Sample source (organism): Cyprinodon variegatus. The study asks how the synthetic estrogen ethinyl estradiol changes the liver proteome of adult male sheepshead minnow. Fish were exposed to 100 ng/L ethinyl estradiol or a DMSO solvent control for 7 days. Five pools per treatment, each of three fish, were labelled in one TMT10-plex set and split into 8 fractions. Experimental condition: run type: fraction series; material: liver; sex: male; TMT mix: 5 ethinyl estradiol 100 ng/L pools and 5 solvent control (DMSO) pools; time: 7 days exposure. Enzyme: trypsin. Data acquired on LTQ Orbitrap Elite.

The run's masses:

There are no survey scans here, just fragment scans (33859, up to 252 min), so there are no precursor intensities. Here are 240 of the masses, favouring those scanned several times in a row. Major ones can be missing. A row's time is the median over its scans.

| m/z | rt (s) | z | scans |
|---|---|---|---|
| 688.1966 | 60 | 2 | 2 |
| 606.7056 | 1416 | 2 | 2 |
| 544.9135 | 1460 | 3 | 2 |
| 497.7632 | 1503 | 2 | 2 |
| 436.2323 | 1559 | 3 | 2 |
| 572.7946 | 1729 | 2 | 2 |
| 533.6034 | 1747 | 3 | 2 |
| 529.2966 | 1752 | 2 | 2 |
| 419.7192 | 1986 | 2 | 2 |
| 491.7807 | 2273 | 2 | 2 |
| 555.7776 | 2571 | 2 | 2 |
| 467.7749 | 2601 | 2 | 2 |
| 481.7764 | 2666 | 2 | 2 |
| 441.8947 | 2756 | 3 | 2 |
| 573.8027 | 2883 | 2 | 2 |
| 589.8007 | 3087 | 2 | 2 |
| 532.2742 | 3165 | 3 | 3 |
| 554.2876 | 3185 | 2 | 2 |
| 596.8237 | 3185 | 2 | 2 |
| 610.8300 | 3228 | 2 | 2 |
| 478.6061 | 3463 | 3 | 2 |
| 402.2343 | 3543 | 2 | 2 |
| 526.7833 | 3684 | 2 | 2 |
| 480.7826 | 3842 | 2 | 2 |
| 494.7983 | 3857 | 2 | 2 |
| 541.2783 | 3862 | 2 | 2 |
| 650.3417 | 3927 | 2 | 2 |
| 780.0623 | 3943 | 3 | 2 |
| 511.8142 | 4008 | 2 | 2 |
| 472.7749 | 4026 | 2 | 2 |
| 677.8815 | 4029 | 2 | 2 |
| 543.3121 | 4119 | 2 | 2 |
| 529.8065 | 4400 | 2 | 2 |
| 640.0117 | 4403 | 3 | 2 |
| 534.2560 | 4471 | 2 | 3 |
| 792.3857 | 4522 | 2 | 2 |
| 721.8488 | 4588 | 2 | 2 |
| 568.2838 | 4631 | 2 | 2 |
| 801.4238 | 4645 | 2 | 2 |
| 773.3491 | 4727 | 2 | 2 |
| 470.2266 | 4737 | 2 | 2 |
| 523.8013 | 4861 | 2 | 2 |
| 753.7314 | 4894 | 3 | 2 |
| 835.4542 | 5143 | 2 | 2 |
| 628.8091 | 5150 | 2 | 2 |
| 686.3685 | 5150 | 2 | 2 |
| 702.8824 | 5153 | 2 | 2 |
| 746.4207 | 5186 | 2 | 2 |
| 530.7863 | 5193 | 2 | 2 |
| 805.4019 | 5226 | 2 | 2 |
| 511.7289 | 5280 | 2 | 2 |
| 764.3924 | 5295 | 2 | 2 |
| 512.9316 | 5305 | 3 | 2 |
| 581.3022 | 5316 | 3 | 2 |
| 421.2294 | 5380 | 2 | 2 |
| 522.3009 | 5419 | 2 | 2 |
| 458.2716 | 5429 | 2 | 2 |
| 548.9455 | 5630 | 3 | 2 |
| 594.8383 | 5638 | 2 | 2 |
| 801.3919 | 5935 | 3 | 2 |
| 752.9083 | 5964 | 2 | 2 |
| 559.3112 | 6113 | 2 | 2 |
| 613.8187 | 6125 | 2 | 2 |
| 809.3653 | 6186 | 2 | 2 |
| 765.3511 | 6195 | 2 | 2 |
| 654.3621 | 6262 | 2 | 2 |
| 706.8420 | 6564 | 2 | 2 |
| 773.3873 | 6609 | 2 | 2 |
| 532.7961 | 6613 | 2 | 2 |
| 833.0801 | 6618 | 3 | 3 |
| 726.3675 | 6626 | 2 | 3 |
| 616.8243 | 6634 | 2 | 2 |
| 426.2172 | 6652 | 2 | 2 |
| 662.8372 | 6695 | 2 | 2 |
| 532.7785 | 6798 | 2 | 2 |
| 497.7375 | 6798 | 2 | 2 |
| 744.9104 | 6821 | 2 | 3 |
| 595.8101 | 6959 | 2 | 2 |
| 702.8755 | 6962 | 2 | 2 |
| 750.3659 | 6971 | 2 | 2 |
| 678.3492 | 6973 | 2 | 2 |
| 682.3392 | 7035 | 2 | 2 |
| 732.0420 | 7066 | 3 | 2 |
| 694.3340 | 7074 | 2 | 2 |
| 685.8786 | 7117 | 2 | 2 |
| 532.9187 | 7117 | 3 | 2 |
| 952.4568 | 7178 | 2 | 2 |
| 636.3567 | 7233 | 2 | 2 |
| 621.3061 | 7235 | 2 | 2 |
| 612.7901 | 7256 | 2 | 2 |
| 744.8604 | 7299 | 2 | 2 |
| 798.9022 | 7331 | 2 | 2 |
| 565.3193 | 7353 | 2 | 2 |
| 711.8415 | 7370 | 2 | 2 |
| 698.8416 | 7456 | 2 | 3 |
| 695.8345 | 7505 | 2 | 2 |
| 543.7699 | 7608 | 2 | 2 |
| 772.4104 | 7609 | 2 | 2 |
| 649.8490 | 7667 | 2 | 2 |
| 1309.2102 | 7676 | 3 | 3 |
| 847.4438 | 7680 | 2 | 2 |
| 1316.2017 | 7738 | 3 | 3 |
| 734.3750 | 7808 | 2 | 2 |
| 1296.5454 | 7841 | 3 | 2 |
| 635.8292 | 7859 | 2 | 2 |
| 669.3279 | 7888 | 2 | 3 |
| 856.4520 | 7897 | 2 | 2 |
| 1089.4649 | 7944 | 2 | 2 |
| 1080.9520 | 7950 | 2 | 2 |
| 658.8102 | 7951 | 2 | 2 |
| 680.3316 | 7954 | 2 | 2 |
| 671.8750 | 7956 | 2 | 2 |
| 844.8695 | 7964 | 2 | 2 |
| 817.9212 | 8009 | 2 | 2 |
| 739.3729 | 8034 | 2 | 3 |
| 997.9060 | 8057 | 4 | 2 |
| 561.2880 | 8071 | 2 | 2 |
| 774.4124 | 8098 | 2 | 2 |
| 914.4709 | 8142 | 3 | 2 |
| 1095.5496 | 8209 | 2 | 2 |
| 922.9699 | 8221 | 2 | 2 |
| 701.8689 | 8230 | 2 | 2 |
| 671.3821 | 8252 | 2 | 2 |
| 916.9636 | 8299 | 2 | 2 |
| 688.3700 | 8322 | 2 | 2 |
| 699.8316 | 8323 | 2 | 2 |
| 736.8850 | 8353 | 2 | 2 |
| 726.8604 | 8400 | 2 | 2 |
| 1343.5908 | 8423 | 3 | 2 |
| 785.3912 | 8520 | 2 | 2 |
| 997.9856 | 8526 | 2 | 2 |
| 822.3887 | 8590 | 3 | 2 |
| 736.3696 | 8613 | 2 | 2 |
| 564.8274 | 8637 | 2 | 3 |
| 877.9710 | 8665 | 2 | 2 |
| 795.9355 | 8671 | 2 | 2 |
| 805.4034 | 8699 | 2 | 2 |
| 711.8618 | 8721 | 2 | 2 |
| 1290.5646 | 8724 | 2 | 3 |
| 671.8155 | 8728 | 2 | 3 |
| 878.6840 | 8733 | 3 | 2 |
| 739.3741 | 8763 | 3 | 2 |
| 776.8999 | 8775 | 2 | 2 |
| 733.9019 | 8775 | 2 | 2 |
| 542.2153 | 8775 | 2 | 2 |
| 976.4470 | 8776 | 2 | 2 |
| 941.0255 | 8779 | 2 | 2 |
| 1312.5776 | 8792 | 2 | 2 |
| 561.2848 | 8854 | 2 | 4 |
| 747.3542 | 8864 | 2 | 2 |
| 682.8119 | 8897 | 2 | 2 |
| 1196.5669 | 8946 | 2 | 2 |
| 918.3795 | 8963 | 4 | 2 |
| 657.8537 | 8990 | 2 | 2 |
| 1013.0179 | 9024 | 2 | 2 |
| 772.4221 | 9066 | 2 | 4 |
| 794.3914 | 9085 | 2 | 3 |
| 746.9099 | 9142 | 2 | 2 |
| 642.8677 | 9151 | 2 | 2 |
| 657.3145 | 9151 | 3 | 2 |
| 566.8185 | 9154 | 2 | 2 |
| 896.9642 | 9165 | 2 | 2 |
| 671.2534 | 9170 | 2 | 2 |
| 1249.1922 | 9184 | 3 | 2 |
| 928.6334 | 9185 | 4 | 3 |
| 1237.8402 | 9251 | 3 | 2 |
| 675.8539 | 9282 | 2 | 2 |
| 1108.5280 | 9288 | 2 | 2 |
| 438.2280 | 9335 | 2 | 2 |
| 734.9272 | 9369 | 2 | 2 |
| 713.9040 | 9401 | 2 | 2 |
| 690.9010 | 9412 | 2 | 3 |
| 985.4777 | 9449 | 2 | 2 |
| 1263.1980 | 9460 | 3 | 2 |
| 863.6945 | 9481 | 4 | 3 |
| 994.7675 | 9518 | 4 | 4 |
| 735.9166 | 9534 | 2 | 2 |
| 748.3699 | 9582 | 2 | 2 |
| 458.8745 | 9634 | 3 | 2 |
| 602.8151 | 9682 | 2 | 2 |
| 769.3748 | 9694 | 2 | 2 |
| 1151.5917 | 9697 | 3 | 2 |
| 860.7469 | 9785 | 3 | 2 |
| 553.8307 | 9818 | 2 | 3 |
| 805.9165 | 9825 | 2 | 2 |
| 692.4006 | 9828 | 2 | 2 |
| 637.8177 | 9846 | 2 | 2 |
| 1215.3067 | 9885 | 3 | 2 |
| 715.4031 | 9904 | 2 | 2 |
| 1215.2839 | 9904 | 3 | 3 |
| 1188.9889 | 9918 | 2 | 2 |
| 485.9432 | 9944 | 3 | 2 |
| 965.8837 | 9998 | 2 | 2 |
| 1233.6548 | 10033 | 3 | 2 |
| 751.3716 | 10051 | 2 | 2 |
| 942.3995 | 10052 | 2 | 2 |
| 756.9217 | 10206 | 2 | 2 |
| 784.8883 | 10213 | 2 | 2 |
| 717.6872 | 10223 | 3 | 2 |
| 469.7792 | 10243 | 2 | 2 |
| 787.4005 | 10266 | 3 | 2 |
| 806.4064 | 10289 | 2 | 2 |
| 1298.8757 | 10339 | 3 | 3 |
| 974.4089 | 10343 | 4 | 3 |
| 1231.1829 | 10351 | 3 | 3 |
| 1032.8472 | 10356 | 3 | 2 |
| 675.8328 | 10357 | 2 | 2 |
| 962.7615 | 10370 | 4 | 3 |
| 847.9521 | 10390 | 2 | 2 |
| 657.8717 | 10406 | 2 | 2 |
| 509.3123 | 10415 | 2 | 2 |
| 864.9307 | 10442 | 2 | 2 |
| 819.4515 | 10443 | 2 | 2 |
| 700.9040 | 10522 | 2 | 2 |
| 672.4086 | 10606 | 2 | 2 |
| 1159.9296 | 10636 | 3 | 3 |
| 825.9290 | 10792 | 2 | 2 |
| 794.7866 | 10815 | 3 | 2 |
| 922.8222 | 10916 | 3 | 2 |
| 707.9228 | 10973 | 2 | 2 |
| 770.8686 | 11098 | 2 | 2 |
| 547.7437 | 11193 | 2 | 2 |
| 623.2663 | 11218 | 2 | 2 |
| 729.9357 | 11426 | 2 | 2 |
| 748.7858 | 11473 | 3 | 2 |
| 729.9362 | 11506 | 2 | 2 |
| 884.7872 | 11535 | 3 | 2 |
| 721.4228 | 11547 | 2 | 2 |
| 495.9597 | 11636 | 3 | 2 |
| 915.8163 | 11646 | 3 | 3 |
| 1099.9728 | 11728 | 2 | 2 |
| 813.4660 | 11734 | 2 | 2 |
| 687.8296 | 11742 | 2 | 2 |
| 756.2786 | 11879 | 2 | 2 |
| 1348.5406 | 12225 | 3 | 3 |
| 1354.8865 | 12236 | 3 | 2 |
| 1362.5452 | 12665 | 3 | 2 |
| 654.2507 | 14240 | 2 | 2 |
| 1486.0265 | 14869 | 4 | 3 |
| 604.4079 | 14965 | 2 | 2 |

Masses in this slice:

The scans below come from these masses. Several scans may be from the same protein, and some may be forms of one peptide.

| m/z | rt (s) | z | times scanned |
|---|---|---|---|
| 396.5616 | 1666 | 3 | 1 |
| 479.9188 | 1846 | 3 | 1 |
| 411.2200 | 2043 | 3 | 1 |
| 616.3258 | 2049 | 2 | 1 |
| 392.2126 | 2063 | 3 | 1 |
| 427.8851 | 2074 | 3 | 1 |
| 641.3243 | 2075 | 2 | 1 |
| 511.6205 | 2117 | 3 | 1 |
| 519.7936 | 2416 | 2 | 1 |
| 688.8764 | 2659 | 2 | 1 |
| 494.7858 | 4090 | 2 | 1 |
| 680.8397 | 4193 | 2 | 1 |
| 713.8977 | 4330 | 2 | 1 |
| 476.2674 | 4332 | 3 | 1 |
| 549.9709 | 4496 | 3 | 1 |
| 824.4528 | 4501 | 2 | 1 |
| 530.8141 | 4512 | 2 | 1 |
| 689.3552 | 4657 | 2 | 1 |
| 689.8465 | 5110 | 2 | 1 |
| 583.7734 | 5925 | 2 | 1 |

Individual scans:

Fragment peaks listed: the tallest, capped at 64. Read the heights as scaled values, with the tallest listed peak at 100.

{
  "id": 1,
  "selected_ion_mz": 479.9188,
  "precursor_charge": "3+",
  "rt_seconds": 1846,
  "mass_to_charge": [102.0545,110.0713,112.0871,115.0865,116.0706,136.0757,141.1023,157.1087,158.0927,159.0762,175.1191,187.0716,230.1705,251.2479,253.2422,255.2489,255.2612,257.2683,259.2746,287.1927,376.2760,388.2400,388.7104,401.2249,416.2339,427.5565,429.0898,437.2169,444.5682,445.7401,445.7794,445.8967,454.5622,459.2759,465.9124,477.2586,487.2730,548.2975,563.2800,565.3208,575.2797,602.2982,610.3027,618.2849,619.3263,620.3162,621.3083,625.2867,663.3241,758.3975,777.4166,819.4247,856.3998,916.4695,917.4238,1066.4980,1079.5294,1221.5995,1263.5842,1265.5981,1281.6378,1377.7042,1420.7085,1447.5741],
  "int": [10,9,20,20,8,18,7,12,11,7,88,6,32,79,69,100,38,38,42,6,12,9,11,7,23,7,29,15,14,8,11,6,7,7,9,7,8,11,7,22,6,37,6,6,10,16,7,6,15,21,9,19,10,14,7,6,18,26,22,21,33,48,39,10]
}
Marked peaks: 175.12: y1; 565.32: y4; 287.19: b1; 416.23: b2; 487.27: b3; 602.30: b4; 758.40: b5; 437.22: b6^2; 157.11: y1-18; 158.09: y1-17; 477.26: y3-17; 548.30: y4-17; 663.32: y5-17; 819.42: y6-17; 856.40: b6-17; 388.24: a2; 459.28: a3; 102.05: imm. E; 112.09: imm. R-17; 136.08: imm. Y; 230.17: whole tag
Likeliest peptide: [TMT6plex]-GEADRDAYRR
Estimated confidence: 99%

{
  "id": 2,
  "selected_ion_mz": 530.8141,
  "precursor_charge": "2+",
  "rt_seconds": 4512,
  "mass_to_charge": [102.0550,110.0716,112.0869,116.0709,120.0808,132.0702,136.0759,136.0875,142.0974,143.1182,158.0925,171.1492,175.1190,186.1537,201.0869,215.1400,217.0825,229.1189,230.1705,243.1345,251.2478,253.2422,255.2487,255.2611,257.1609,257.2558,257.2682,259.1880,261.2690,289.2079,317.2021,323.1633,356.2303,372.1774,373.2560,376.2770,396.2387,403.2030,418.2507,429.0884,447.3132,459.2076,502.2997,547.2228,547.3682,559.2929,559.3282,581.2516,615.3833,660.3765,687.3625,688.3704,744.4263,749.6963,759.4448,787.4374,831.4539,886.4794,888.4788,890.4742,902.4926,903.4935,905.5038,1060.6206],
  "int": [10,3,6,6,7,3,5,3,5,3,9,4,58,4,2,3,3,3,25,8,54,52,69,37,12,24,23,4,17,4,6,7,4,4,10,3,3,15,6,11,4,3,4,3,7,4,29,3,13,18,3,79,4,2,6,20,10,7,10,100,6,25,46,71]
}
Marked peaks: 175.12: y1; 373.26: y3; 502.30: y4; 615.38: y5; 744.43: y6; 317.20: b1; 559.33: b3; 688.37: b4; 787.44: b5; 158.09: y1-17; 257.16: y2-17; 356.23: y3-17; 289.21: a1; 418.25: a2; 660.38: a4; 759.44: a5; 1060.62: precursor; 372.18: internal ELE; 102.06: imm. E; 112.09: imm. R-17; 230.17: whole tag
Likeliest peptide: [TMT6plex]-SELEVVR
Estimated confidence: 99%

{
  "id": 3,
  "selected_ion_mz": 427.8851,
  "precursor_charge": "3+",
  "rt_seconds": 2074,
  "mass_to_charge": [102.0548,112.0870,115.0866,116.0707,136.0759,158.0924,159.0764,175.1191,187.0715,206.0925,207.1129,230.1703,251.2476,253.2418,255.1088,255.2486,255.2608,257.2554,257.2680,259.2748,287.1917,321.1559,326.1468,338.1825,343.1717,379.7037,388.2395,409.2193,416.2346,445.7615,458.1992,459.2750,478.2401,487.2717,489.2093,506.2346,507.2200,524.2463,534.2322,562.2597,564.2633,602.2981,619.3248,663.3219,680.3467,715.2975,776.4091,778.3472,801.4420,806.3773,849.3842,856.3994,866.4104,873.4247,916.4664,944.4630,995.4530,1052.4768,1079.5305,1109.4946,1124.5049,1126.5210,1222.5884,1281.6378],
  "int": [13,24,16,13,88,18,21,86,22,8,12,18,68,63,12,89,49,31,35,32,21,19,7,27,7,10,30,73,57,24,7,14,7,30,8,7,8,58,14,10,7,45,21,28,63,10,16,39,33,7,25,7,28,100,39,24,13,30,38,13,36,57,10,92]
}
Compared with scan 1, the neutral mass is about 156.10 Da lighter. Recurring here: that scan's b1, b2, b3, b4 and y1. Shifted by that mass: that scan's y4 to 409.22 (y3 here).
Marked peaks: 175.12: y1; 338.18: y2; 409.22: y3; 524.25: y4; 680.35: y5; 866.41: y7; 995.45: y8; 287.19: b1; 416.23: b2; 487.27: b3; 602.30: b4; 379.70: b5^2; 873.42: b6; 944.46: b7; 158.09: y1-17; 321.16: y2-17; 506.23: y4-18; 507.22: y4-17; 663.32: y5-17; 778.35: y6-17; 849.38: y7-17; 856.40: b6-17; 388.24: a2; 459.28: a3; 916.47: a7; 1281.64: precursor; 159.08: internal AD-28; 187.07: internal AD; 343.17: internal ADR; 458.20: internal ADRD; 102.05: imm. E; 112.09: imm. R-17; 136.08: imm. Y; 230.17: whole tag
Likeliest peptide: [TMT6plex]-GEADRDAYR
Estimated confidence: 99%

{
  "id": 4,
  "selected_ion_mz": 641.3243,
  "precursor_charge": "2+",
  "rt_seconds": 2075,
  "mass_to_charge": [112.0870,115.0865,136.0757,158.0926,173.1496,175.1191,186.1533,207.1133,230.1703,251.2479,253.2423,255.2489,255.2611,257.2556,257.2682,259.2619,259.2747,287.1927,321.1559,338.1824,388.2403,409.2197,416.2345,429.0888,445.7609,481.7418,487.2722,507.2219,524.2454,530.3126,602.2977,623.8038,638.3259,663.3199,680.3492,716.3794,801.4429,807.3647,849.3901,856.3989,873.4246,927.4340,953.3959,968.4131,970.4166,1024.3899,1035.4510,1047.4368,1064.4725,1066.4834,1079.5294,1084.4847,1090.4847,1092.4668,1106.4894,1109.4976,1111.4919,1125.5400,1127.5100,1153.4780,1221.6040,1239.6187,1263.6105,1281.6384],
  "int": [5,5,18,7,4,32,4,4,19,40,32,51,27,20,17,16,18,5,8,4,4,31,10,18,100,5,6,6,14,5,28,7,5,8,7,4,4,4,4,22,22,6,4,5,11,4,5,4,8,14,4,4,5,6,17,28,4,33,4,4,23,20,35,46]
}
The same neutral mass as scan 3, in a different charge state and at about the same time. Recurring here: that scan's b3, b4, b6, y1, y2, y3, y4 and y5.
Marked peaks: 175.12: y1; 338.18: y2; 409.22: y3; 524.25: y4; 680.35: y5; 287.19: b1; 416.23: b2; 487.27: b3; 602.30: b4; 873.42: b6; 158.09: y1-17; 321.16: y2-17; 507.22: y4-17; 663.32: y5-17; 849.39: y7-17; 856.40: b6-17; 927.43: b7-17; 388.24: a2; 1281.64: precursor; 112.09: imm. R-17; 136.08: imm. Y; 230.17: whole tag
Likeliest peptide: [TMT6plex]-GEADRDAYR
Estimated confidence: 99%

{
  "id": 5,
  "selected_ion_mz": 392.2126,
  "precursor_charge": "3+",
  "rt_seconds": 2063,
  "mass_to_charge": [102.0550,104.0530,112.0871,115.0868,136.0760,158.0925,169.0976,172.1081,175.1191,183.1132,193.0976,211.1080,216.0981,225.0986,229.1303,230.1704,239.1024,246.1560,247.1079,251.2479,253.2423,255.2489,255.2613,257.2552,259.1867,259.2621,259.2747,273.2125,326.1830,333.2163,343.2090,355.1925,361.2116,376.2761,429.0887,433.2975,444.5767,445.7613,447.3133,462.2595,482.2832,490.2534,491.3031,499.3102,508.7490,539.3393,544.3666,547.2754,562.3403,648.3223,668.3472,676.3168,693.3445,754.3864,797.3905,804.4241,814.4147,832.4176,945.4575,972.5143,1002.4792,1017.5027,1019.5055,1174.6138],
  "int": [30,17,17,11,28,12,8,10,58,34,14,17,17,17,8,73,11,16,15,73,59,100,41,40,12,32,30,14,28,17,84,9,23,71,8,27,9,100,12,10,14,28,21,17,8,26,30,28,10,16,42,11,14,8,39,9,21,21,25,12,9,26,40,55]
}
Marked peaks: 175.12: y1; 246.16: y2; 343.21: y3; 172.11: y3^2; 499.31: y4; 814.41: y7; 361.21: b1; 490.25: b2; 547.28: b3; 676.32: b4; 832.42: b5; 158.09: y1-17; 229.13: y2-17; 326.18: y3-17; 482.28: y4-17; 668.35: y6-17; 797.39: y7-17; 333.22: a1; 462.26: a2; 648.32: a4; 804.42: a5; 1174.61: precursor; 102.06: imm. E; 104.05: imm. M; 112.09: imm. R-17; 230.17: whole tag
Likeliest peptide: [TMT6plex]-MEGERPAR
Estimated confidence: 99%

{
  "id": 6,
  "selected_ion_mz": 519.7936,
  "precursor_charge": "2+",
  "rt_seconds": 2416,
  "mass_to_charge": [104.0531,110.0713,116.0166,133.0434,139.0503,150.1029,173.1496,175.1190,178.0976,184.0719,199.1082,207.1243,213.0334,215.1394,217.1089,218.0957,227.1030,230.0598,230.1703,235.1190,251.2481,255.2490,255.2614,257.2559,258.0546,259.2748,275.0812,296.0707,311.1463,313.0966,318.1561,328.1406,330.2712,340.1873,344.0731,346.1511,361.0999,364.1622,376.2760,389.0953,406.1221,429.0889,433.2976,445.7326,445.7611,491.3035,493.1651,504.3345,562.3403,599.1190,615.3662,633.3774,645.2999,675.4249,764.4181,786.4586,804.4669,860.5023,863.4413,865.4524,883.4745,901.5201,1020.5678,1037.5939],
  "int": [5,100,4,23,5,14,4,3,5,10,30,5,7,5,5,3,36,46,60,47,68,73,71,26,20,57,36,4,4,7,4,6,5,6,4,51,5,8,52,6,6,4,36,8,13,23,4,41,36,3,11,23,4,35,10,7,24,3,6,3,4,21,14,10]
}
Marked peaks: 376.28: y1; 491.30: y2; 562.34: y3; 675.42: y4; 804.47: y5; 901.52: y6; 235.12: b2; 364.16: b3; 786.46: y5-18; 217.11: b2-18; 346.15: b3-18; 645.30: b6-18; 207.12: a2; 340.19: internal PEL; 110.07: imm. H; 230.17: whole tag
Likeliest peptide: HPELADK[TMT6plex]
Estimated confidence: 99%

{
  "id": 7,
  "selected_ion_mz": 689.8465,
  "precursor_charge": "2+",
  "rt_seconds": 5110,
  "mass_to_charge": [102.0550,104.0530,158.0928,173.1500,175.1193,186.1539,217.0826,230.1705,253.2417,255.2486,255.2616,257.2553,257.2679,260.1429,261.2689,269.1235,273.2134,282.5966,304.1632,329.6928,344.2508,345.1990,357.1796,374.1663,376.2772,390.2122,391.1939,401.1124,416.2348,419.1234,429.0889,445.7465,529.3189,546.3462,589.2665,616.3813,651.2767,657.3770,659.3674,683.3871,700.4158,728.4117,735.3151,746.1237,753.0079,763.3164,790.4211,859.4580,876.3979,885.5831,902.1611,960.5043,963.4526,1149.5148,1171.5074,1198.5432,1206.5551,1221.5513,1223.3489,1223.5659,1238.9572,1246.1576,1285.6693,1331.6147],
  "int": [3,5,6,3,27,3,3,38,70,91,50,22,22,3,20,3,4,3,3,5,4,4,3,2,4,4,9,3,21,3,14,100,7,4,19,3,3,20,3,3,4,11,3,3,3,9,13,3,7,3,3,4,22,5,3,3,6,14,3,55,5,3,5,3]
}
Marked peaks: 175.12: y1; 304.16: y2; 391.19: y3; 651.28: y5; 963.45: y8; 416.23: b2; 529.32: b3; 657.38: b4; 728.41: b5; 859.46: b6; 158.09: y1-17; 374.17: y3-17; 273.21: a1; 700.42: a5; 102.06: imm. E; 104.05: imm. M; 230.17: whole tag
Likeliest peptide: [TMT6plex]-AN[Deamidated]LQAMESER
Estimated confidence: 98%

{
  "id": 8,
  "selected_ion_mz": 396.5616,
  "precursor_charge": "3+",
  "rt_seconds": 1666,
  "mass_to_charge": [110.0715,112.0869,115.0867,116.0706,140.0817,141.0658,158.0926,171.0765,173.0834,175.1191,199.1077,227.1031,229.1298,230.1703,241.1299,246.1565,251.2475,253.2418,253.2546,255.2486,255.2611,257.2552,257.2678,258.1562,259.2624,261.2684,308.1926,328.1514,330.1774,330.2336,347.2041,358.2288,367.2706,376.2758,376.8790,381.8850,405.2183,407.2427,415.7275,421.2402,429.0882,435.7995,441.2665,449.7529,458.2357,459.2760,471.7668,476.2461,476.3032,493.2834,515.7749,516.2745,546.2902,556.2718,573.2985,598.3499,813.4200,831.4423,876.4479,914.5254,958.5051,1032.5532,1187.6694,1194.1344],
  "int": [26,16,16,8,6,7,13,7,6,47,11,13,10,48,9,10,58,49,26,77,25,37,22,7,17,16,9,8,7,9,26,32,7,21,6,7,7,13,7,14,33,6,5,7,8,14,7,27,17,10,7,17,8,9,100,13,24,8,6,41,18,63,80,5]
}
Marked peaks: 175.12: y1; 246.16: y2; 347.20: y3; 476.25: y4; 573.30: y5; 415.73: y7^2; 358.23: b1; 459.28: b2; 308.19: b3^2; 421.24: b5^2; 471.77: b6^2; 158.09: y1-17; 229.13: y2-17; 330.18: y3-17; 458.24: y4-18; 556.27: y5-17; 813.42: y7-17; 441.27: b2-18; 598.35: b3-17; 330.23: a1; 1187.67: precursor; 328.15: internal PET; 112.09: imm. R-17; 230.17: whole tag
Likeliest peptide: [TMT6plex]-QTRPETAR
Estimated confidence: 99%

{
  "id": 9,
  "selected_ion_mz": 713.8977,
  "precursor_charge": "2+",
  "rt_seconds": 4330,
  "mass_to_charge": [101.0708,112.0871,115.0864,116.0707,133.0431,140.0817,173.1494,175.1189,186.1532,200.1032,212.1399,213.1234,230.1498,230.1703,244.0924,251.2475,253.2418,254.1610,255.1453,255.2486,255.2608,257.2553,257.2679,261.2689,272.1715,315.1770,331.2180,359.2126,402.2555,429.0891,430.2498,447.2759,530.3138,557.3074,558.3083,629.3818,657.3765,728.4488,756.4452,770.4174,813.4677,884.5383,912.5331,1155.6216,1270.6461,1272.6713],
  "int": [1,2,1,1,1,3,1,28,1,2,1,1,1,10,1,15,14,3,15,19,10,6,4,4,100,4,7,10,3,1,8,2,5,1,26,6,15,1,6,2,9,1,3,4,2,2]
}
Marked peaks: 175.12: y1; 272.17: y2; 770.42: y7; 359.21: b1; 430.25: b2; 558.31: b3; 657.38: b4; 756.45: b5; 813.47: b6; 912.53: b7; 1155.62: b9; 254.16: y2-18; 255.15: y2-17; 331.22: a1; 402.26: a2; 530.31: a3; 629.38: a4; 728.45: a5; 884.54: a7; 200.10: internal AQ; 244.09: internal QD; 101.07: imm. Q; 112.09: imm. R-17; 230.17: whole tag
Likeliest peptide: [TMT6plex]-EAQVVGVQDPR
Estimated confidence: 99%

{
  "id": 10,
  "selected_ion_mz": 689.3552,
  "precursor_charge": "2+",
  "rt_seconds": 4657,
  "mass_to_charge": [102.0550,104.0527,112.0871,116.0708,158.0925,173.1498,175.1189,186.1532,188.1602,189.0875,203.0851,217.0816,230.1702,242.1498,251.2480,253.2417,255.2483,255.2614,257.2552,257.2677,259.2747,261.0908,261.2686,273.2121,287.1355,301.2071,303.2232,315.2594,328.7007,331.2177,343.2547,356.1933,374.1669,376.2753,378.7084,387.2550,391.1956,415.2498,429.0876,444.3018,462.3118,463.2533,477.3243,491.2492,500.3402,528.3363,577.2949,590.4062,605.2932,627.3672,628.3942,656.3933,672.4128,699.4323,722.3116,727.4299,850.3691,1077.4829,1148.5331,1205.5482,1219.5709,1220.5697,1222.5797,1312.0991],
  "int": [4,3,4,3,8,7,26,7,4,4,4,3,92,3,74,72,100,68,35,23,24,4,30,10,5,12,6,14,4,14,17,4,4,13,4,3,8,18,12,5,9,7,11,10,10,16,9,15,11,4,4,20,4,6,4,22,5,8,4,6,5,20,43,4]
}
Compared with scan 7, this peptide measures about 0.98 Da lighter. Shared peaks include scan 7's y1 and y3. Shifted by that mass: that scan's b2 to 415.25, b3 to 528.34, b4 to 656.39, b5 to 727.43.
Marked peaks: 175.12: y1; 391.20: y3; 722.31: y6; 850.37: y7; 301.21: b1; 415.25: b2; 528.34: b3; 656.39: b4; 727.43: b5; 158.09: y1-17; 287.14: y2-17; 374.17: y3-17; 273.21: a1; 387.26: a2; 500.34: a3; 628.39: a4; 699.43: a5; 102.06: imm. E; 104.05: imm. M; 112.09: imm. R-17; 230.17: whole tag
Likeliest peptide: [TMT6plex]-ANLQAMESER
Estimated confidence: 99%

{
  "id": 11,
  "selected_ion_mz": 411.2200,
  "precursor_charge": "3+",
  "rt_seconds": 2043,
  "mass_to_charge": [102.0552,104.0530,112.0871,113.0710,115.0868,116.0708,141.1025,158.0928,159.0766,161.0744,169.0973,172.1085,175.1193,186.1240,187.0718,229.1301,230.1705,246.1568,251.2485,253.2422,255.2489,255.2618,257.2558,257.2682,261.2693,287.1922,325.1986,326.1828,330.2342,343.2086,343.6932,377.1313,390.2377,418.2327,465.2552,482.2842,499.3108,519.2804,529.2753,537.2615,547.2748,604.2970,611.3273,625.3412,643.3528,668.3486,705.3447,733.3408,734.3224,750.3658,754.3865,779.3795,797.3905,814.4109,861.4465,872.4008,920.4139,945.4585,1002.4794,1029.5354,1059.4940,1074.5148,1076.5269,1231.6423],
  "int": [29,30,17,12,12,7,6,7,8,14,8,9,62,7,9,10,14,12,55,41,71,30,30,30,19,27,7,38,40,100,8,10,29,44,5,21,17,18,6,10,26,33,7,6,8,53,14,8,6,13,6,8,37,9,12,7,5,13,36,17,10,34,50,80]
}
Compared with scan 5, the neutral mass is about 57.02 Da heavier. The peaks in common include that scan's y1, y2, y3, y3^2, y4 and y7. Moved by the same mass: scan 5's b1 to 418.23 (b2 here), b2 to 547.27 (b3 here), b3 to 604.30 (b4 here), b4 to 733.34 (b5 here).
Marked peaks: 175.12: y1; 246.16: y2; 343.21: y3; 172.11: y3^2; 499.31: y4; 814.41: y7; 945.46: y8; 287.19: b1; 418.23: b2; 547.27: b3; 604.30: b4; 733.34: b5; 158.09: y1-17; 229.13: y2-17; 325.20: y3-18; 326.18: y3-17; 482.28: y4-17; 611.33: y5-17; 668.35: y6-17; 797.39: y7-17; 390.24: a2; 519.28: a3; 705.34: a5; 1231.64: precursor; 141.10: internal PA-28; 159.08: internal EG-28; 169.10: internal PA; 187.07: internal EG; 102.06: imm. E; 104.05: imm. M; 112.09: imm. R-17; 230.17: whole tag
Likeliest peptide: [TMT6plex]-GMEGERPAR
Estimated confidence: 99%

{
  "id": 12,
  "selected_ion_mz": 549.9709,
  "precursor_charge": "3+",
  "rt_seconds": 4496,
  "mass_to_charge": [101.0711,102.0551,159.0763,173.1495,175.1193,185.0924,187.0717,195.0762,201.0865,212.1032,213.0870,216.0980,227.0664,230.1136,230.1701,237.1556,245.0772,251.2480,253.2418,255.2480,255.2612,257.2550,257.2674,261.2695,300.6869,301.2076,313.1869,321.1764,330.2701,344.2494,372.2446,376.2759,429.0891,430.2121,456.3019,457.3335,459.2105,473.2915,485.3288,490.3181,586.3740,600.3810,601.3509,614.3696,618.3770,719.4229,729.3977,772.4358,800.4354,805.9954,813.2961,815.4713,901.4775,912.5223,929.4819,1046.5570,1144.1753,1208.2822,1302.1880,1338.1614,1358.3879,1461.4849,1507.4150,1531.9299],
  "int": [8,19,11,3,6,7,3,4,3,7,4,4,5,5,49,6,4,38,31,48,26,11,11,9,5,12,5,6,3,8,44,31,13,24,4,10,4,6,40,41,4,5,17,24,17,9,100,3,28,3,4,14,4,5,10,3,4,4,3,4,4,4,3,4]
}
Marked peaks: 376.28: y1; 490.32: y2; 618.38: y3; 719.42: y4; 301.21: b1; 372.24: b2; 485.33: b3; 614.37: b4; 729.40: b5; 800.44: b6; 929.48: b7; 473.29: y2-17; 601.35: y3-17; 344.25: a2; 457.33: a3; 586.37: a4; 772.44: a6; 901.48: a7; 159.08: internal DA-28; 187.07: internal DA; 201.09: internal AE; 212.10: internal TQ-18; 227.07: internal ED-18; 230.11: internal TQ; 245.08: internal ED; 101.07: imm. Q; 102.06: imm. E; 230.17: whole tag
Likeliest peptide: [TMT6plex]-AAIEDAETQNK[TMT6plex]
Estimated confidence: 99%

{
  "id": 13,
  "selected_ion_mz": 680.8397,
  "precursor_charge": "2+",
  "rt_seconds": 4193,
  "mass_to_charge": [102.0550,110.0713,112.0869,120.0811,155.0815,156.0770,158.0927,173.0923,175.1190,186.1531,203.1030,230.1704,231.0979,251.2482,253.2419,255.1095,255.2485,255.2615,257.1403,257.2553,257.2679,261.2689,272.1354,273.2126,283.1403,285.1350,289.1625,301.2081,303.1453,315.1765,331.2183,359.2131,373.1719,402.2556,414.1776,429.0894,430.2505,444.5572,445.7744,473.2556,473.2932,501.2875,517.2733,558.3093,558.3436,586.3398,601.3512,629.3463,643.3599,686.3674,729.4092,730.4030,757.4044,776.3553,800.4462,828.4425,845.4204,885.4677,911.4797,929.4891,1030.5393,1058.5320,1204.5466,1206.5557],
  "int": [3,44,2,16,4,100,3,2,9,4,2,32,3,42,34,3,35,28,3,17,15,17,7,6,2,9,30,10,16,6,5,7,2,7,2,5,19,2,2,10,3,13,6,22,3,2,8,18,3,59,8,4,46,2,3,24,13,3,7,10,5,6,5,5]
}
Marked peaks: 156.08: y1; 303.15: y2; 301.21: b1; 430.25: b2; 501.29: b3; 558.31: b4; 629.35: b5; 686.37: b6; 757.40: b7; 828.44: b8; 929.49: b9; 1058.53: b10; 285.14: y2-18; 414.18: y3-18; 911.48: b9-18; 273.21: a1; 402.26: a2; 473.29: a3; 601.35: a5; 729.41: a7; 800.45: a8; 1030.54: a10; 155.08: internal AT-18; 173.09: internal AT; 203.10: internal TE-28; 231.10: internal TE; 373.17: internal AATE; 102.06: imm. E; 110.07: imm. H; 120.08: imm. F; 230.17: whole tag
Likeliest peptide: [TMT6plex]-AEAGAGAATEFH
Estimated confidence: 99%

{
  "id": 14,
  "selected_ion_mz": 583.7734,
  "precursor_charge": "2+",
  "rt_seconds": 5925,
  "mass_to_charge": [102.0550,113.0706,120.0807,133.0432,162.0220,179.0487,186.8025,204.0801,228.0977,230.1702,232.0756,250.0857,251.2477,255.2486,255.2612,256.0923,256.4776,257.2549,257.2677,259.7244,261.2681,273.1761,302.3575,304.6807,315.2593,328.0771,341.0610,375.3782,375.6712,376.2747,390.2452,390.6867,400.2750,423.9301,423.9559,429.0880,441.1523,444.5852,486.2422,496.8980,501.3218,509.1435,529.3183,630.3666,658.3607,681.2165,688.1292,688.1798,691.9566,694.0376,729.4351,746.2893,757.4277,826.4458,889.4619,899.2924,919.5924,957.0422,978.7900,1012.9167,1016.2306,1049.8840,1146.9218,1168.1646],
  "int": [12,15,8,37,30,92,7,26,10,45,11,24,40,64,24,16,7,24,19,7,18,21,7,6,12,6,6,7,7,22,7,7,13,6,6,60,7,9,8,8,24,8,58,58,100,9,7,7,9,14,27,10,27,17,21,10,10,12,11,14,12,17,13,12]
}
Marked peaks: 179.05: y1; 250.09: y2; 400.28: b2; 529.32: b3; 658.36: b4; 757.43: b5; 232.08: y2-18; 315.26: a1; 501.32: a3; 630.37: a4; 729.44: a5; 102.06: imm. E; 133.04: imm. C(cam); 230.17: whole tag
Likeliest peptide: [TMT6plex]-LGEEVC[Carbamidomethyl]AC[Carbamidomethyl]
Estimated confidence: 99%

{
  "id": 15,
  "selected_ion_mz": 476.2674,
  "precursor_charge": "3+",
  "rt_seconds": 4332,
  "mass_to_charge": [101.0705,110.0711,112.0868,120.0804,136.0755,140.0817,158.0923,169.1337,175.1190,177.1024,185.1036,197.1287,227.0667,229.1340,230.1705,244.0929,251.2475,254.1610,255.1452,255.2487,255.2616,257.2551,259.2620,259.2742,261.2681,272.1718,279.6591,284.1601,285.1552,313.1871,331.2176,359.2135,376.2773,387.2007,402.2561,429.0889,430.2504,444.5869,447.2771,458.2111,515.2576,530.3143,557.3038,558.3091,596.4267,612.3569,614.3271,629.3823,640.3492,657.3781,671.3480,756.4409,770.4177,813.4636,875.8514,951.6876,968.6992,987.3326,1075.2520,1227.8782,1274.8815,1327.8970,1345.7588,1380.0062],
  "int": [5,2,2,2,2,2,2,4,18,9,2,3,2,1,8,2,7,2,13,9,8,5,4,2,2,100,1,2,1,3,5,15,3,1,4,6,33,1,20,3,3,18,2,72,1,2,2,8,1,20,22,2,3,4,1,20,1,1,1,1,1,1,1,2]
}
The same neutral mass as scan 9, in a different charge state and at about the same time. Recurring here: scan 9's b2, b3, b4, b5, b6, y1, y2 and y7.
Marked peaks: 175.12: y1; 272.17: y2; 387.20: y3; 515.26: y4; 614.33: y5; 671.35: y6; 770.42: y7; 359.21: b1; 430.25: b2; 558.31: b3; 657.38: b4; 756.44: b5; 813.46: b6; 158.09: y1-17; 254.16: y2-18; 255.15: y2-17; 640.35: b4-17; 331.22: a1; 402.26: a2; 530.31: a3; 629.38: a4; 244.09: internal QD; 285.16: internal GVQ; 101.07: imm. Q; 112.09: imm. R-17; 230.17: whole tag
Likeliest peptide: [TMT6plex]-EAQVVGVQDPR
Estimated confidence: 99%

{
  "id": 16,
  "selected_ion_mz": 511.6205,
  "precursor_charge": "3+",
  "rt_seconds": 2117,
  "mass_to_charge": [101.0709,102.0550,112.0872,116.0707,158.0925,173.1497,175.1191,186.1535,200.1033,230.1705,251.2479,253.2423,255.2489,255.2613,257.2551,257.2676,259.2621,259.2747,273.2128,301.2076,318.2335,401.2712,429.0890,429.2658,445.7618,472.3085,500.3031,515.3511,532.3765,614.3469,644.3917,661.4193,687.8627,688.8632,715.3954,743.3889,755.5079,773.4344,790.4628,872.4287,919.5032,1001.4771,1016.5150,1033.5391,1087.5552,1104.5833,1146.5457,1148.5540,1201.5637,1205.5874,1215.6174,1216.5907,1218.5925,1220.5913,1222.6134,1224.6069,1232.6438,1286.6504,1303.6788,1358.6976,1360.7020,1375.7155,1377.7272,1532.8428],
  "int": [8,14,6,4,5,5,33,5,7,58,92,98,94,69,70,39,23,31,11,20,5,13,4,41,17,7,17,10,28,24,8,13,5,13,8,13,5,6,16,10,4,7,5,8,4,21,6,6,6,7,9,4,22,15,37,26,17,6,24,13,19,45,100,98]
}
Marked peaks: 175.12: y1; 532.38: y2; 661.42: y3; 790.46: y4; 919.50: y5; 1033.54: y6; 1104.58: y7; 1232.64: y8; 301.21: b1; 429.27: b2; 500.30: b3; 614.35: b4; 743.39: b5; 872.43: b6; 1001.48: b7; 158.09: y1-17; 515.35: y2-17; 644.39: y3-17; 773.43: y4-17; 1016.52: y6-17; 1087.56: y7-17; 1215.62: y8-17; 273.21: a1; 401.27: a2; 472.31: a3; 715.40: a5; 1532.84: precursor; 101.07: imm. Q; 102.06: imm. E; 112.09: imm. R-17; 230.17: whole tag
Likeliest peptide: [TMT6plex]-AQANEEEK[TMT6plex]R
Estimated confidence: 99%

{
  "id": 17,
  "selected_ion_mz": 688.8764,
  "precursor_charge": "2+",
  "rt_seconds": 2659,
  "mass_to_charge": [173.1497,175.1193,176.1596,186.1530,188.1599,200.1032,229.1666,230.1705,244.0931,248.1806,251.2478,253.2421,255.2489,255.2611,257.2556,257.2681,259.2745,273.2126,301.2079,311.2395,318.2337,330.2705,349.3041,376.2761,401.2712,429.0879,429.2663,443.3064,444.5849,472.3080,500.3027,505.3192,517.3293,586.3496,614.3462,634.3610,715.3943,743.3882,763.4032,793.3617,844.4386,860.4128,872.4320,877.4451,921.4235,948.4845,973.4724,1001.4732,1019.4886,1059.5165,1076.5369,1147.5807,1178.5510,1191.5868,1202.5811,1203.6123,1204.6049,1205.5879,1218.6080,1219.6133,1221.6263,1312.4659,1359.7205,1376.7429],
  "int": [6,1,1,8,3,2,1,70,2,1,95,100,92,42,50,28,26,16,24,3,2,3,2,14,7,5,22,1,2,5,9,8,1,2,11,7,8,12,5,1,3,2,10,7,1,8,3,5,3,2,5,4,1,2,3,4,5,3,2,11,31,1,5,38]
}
Compared with scan 16, the neutral mass is about 156.10 Da lighter. Shared peaks include that scan's b1, b2, b3, b4, b5, b6 and b7. Shifted by that mass: that scan's y2 to 376.28 (y1 here), y3 to 505.32 (y2 here), y4 to 634.36 (y3 here), y5 to 763.40 (y4 here), y6 to 877.45 (y5 here).
Marked peaks: 376.28: y1; 505.32: y2; 634.36: y3; 763.40: y4; 877.45: y5; 948.48: y6; 1076.54: y7; 301.21: b1; 429.27: b2; 500.30: b3; 614.35: b4; 743.39: b5; 872.43: b6; 1001.47: b7; 860.41: y5-17; 1059.52: y7-17; 273.21: a1; 401.27: a2; 472.31: a3; 586.35: a4; 715.39: a5; 844.44: a6; 973.47: a7; 1376.74: precursor; 230.17: whole tag
Likeliest peptide: [TMT6plex]-AQANEEEK[TMT6plex]
Estimated confidence: 99%

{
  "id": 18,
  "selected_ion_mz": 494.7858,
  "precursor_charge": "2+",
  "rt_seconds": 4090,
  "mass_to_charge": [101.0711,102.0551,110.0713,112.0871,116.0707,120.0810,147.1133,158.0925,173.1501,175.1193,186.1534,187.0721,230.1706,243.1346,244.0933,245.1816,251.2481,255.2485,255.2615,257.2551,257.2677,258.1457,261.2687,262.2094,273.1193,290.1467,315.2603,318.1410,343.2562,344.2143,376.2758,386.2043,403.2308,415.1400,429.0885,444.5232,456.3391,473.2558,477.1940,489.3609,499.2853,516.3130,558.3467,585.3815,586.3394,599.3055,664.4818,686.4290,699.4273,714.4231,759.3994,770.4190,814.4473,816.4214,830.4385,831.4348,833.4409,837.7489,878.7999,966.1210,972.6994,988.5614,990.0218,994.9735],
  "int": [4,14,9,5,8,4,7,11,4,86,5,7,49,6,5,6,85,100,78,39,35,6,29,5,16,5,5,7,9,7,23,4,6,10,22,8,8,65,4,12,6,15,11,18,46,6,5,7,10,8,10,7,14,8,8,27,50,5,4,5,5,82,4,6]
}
Marked peaks: 175.12: y1; 290.15: y2; 403.23: y3; 516.31: y4; 344.21: b2; 473.26: b3; 586.34: b4; 699.43: b5; 814.45: b6; 158.09: y1-17; 273.12: y2-17; 386.20: y3-17; 499.29: y4-17; 558.35: a4; 988.56: precursor; 102.06: imm. E; 112.09: imm. R-17; 230.17: whole tag
Likeliest peptide: [TMT6plex]-GGELLDR
Estimated confidence: 90%

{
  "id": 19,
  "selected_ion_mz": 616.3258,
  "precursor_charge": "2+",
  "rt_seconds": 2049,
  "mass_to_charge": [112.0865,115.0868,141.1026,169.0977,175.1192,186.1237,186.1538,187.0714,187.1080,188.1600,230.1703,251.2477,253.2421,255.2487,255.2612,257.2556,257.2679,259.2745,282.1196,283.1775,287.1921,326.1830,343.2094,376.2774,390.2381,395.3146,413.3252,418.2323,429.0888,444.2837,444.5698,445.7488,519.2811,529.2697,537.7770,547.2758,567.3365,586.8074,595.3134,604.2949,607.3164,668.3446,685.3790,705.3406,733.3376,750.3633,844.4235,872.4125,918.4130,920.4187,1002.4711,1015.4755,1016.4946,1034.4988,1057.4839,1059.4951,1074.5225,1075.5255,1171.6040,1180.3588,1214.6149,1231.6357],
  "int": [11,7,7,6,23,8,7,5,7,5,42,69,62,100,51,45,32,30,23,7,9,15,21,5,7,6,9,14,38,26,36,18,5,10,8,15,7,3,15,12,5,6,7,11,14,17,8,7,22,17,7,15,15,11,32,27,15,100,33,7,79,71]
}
The same neutral mass as scan 11, in a different charge state and at about the same time. Shared peaks include scan 11's b1, b2, b3, b4, b5, y1 and y3.
Marked peaks: 175.12: y1; 343.21: y3; 685.38: y6; 287.19: b1; 418.23: b2; 547.28: b3; 604.29: b4; 733.34: b5; 529.27: b8^2; 326.18: y3-17; 668.34: y6-17; 872.41: b6-17; 390.24: a2; 519.28: a3; 705.34: a5; 607.32: precursor-18^2; 1231.64: precursor; 112.09: imm. R-17; 230.17: whole tag
Likeliest peptide: [TMT6plex]-GMEGERPAR
Estimated confidence: 90%

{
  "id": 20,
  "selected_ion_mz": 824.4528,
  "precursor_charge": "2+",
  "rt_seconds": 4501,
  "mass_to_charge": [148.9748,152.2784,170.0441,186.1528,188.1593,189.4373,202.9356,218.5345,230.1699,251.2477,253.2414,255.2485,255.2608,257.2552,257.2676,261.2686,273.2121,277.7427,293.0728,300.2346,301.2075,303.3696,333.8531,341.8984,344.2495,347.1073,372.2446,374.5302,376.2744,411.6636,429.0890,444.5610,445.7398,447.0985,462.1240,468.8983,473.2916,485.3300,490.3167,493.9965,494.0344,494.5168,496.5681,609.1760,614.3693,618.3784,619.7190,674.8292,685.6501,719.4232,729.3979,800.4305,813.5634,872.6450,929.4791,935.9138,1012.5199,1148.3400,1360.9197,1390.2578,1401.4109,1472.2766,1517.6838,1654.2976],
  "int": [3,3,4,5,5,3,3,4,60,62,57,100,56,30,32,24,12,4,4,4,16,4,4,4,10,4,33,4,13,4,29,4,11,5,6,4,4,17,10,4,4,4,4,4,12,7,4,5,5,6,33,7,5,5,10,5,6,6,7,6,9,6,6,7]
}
The same neutral mass as scan 12, in a different charge state and at about the same time. Shared peaks include scan 12's b4, b5, b6, b7, y1, y2, y3 and y4.
Marked peaks: 376.27: y1; 490.32: y2; 618.38: y3; 719.42: y4; 301.21: b1; 372.24: b2; 485.33: b3; 614.37: b4; 729.40: b5; 800.43: b6; 929.48: b7; 473.29: y2-17; 1012.52: b8-18; 273.21: a1; 344.25: a2; 230.17: whole tag
Likeliest peptide: [TMT6plex]-AAIEDAETQNK[TMT6plex]
Estimated confidence: 99%

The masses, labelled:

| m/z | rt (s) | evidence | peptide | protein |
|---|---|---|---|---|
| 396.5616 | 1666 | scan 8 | [TMT6plex]-QTRPETAR | Ribosomal protein S10 (A0A3Q2FWB5) |
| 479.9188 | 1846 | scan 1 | [TMT6plex]-GEADRDAYRR | Ribosomal protein S10 (A0A3Q2FWB5) |
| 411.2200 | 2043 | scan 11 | [TMT6plex]-GMEGERPAR | Ribosomal protein S10 (A0A3Q2FWB5) |
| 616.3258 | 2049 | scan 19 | [TMT6plex]-GMEGERPAR | Ribosomal protein S10 (A0A3Q2FWB5) |
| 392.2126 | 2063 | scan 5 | [TMT6plex]-MEGERPAR | Ribosomal protein S10 (A0A3Q2FWB5) |
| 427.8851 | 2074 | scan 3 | [TMT6plex]-GEADRDAYR | Ribosomal protein S10 (A0A3Q2FWB5) |
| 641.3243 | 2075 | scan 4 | [TMT6plex]-GEADRDAYR | Ribosomal protein S10 (A0A3Q2FWB5) |
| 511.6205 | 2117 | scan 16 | [TMT6plex]-AQANEEEK[TMT6plex]R | Cofilin 1 (A0A3Q2ED30) |
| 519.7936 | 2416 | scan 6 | HPELADK[TMT6plex] | Ribosomal protein S10 (A0A3Q2FWB5) |
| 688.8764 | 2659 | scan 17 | [TMT6plex]-AQANEEEK[TMT6plex] | Cofilin 1 (A0A3Q2ED30) |
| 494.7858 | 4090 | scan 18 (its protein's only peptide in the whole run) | [TMT6plex]-GGELLDR | Ribosomal protein S6 kinase (A0A3Q2E7Z7) (rests on one peptide) |
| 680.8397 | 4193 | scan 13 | [TMT6plex]-AEAGAGAATEFH | Ribosomal protein S10 (A0A3Q2FWB5) |
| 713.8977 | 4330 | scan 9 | [TMT6plex]-EAQVVGVQDPR | Medium-chain acyl-CoA ligase ACSF2, mitochondrial (A0A3Q2E2I4) |
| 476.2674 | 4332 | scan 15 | [TMT6plex]-EAQVVGVQDPR | Medium-chain acyl-CoA ligase ACSF2, mitochondrial (A0A3Q2E2I4) |
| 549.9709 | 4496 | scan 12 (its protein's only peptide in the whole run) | [TMT6plex]-AAIEDAETQNK[TMT6plex] | Dynactin 2 (p50) (A0A3Q2DYF6) (rests on one peptide) |
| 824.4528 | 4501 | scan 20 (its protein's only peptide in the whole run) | [TMT6plex]-AAIEDAETQNK[TMT6plex] | Dynactin 2 (p50) (A0A3Q2DYF6) (rests on one peptide) |
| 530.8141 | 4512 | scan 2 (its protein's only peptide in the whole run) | [TMT6plex]-SELEVVR | Target of myb1 like 2 membrane trafficking protein (A0A3Q2DHW0) (rests on one peptide) |
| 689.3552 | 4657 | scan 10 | [TMT6plex]-ANLQAMESER | Medium-chain acyl-CoA ligase ACSF2, mitochondrial (A0A3Q2E2I4) |
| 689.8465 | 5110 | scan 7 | [TMT6plex]-AN[Deamidated]LQAMESER | Medium-chain acyl-CoA ligase ACSF2, mitochondrial (A0A3Q2E2I4) |
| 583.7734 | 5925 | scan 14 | [TMT6plex]-LGEEVC[Carbamidomethyl]AC[Carbamidomethyl] | Medium-chain acyl-CoA ligase ACSF2, mitochondrial (A0A3Q2E2I4) |

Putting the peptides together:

- Scans 1, 3, 4, 5, 6, 8, 11, 13 and 19: 7 peptides of Ribosomal protein S10 (A0A3Q2FWB5). These scans cover residues 32-38, 97-104, 109-117, 121-130 and 141-152 of its 166 residues.
- Scans 7, 9, 10, 14 and 15: 3 peptides of Medium-chain acyl-CoA ligase ACSF2, mitochondrial (A0A3Q2E2I4). These scans cover residues 335-344 and 532-550 of its 609 residues.
- Scans 16 and 17: 2 peptides of Cofilin 1 (A0A3Q2ED30). These scans cover residues 23-31 of its 167 residues.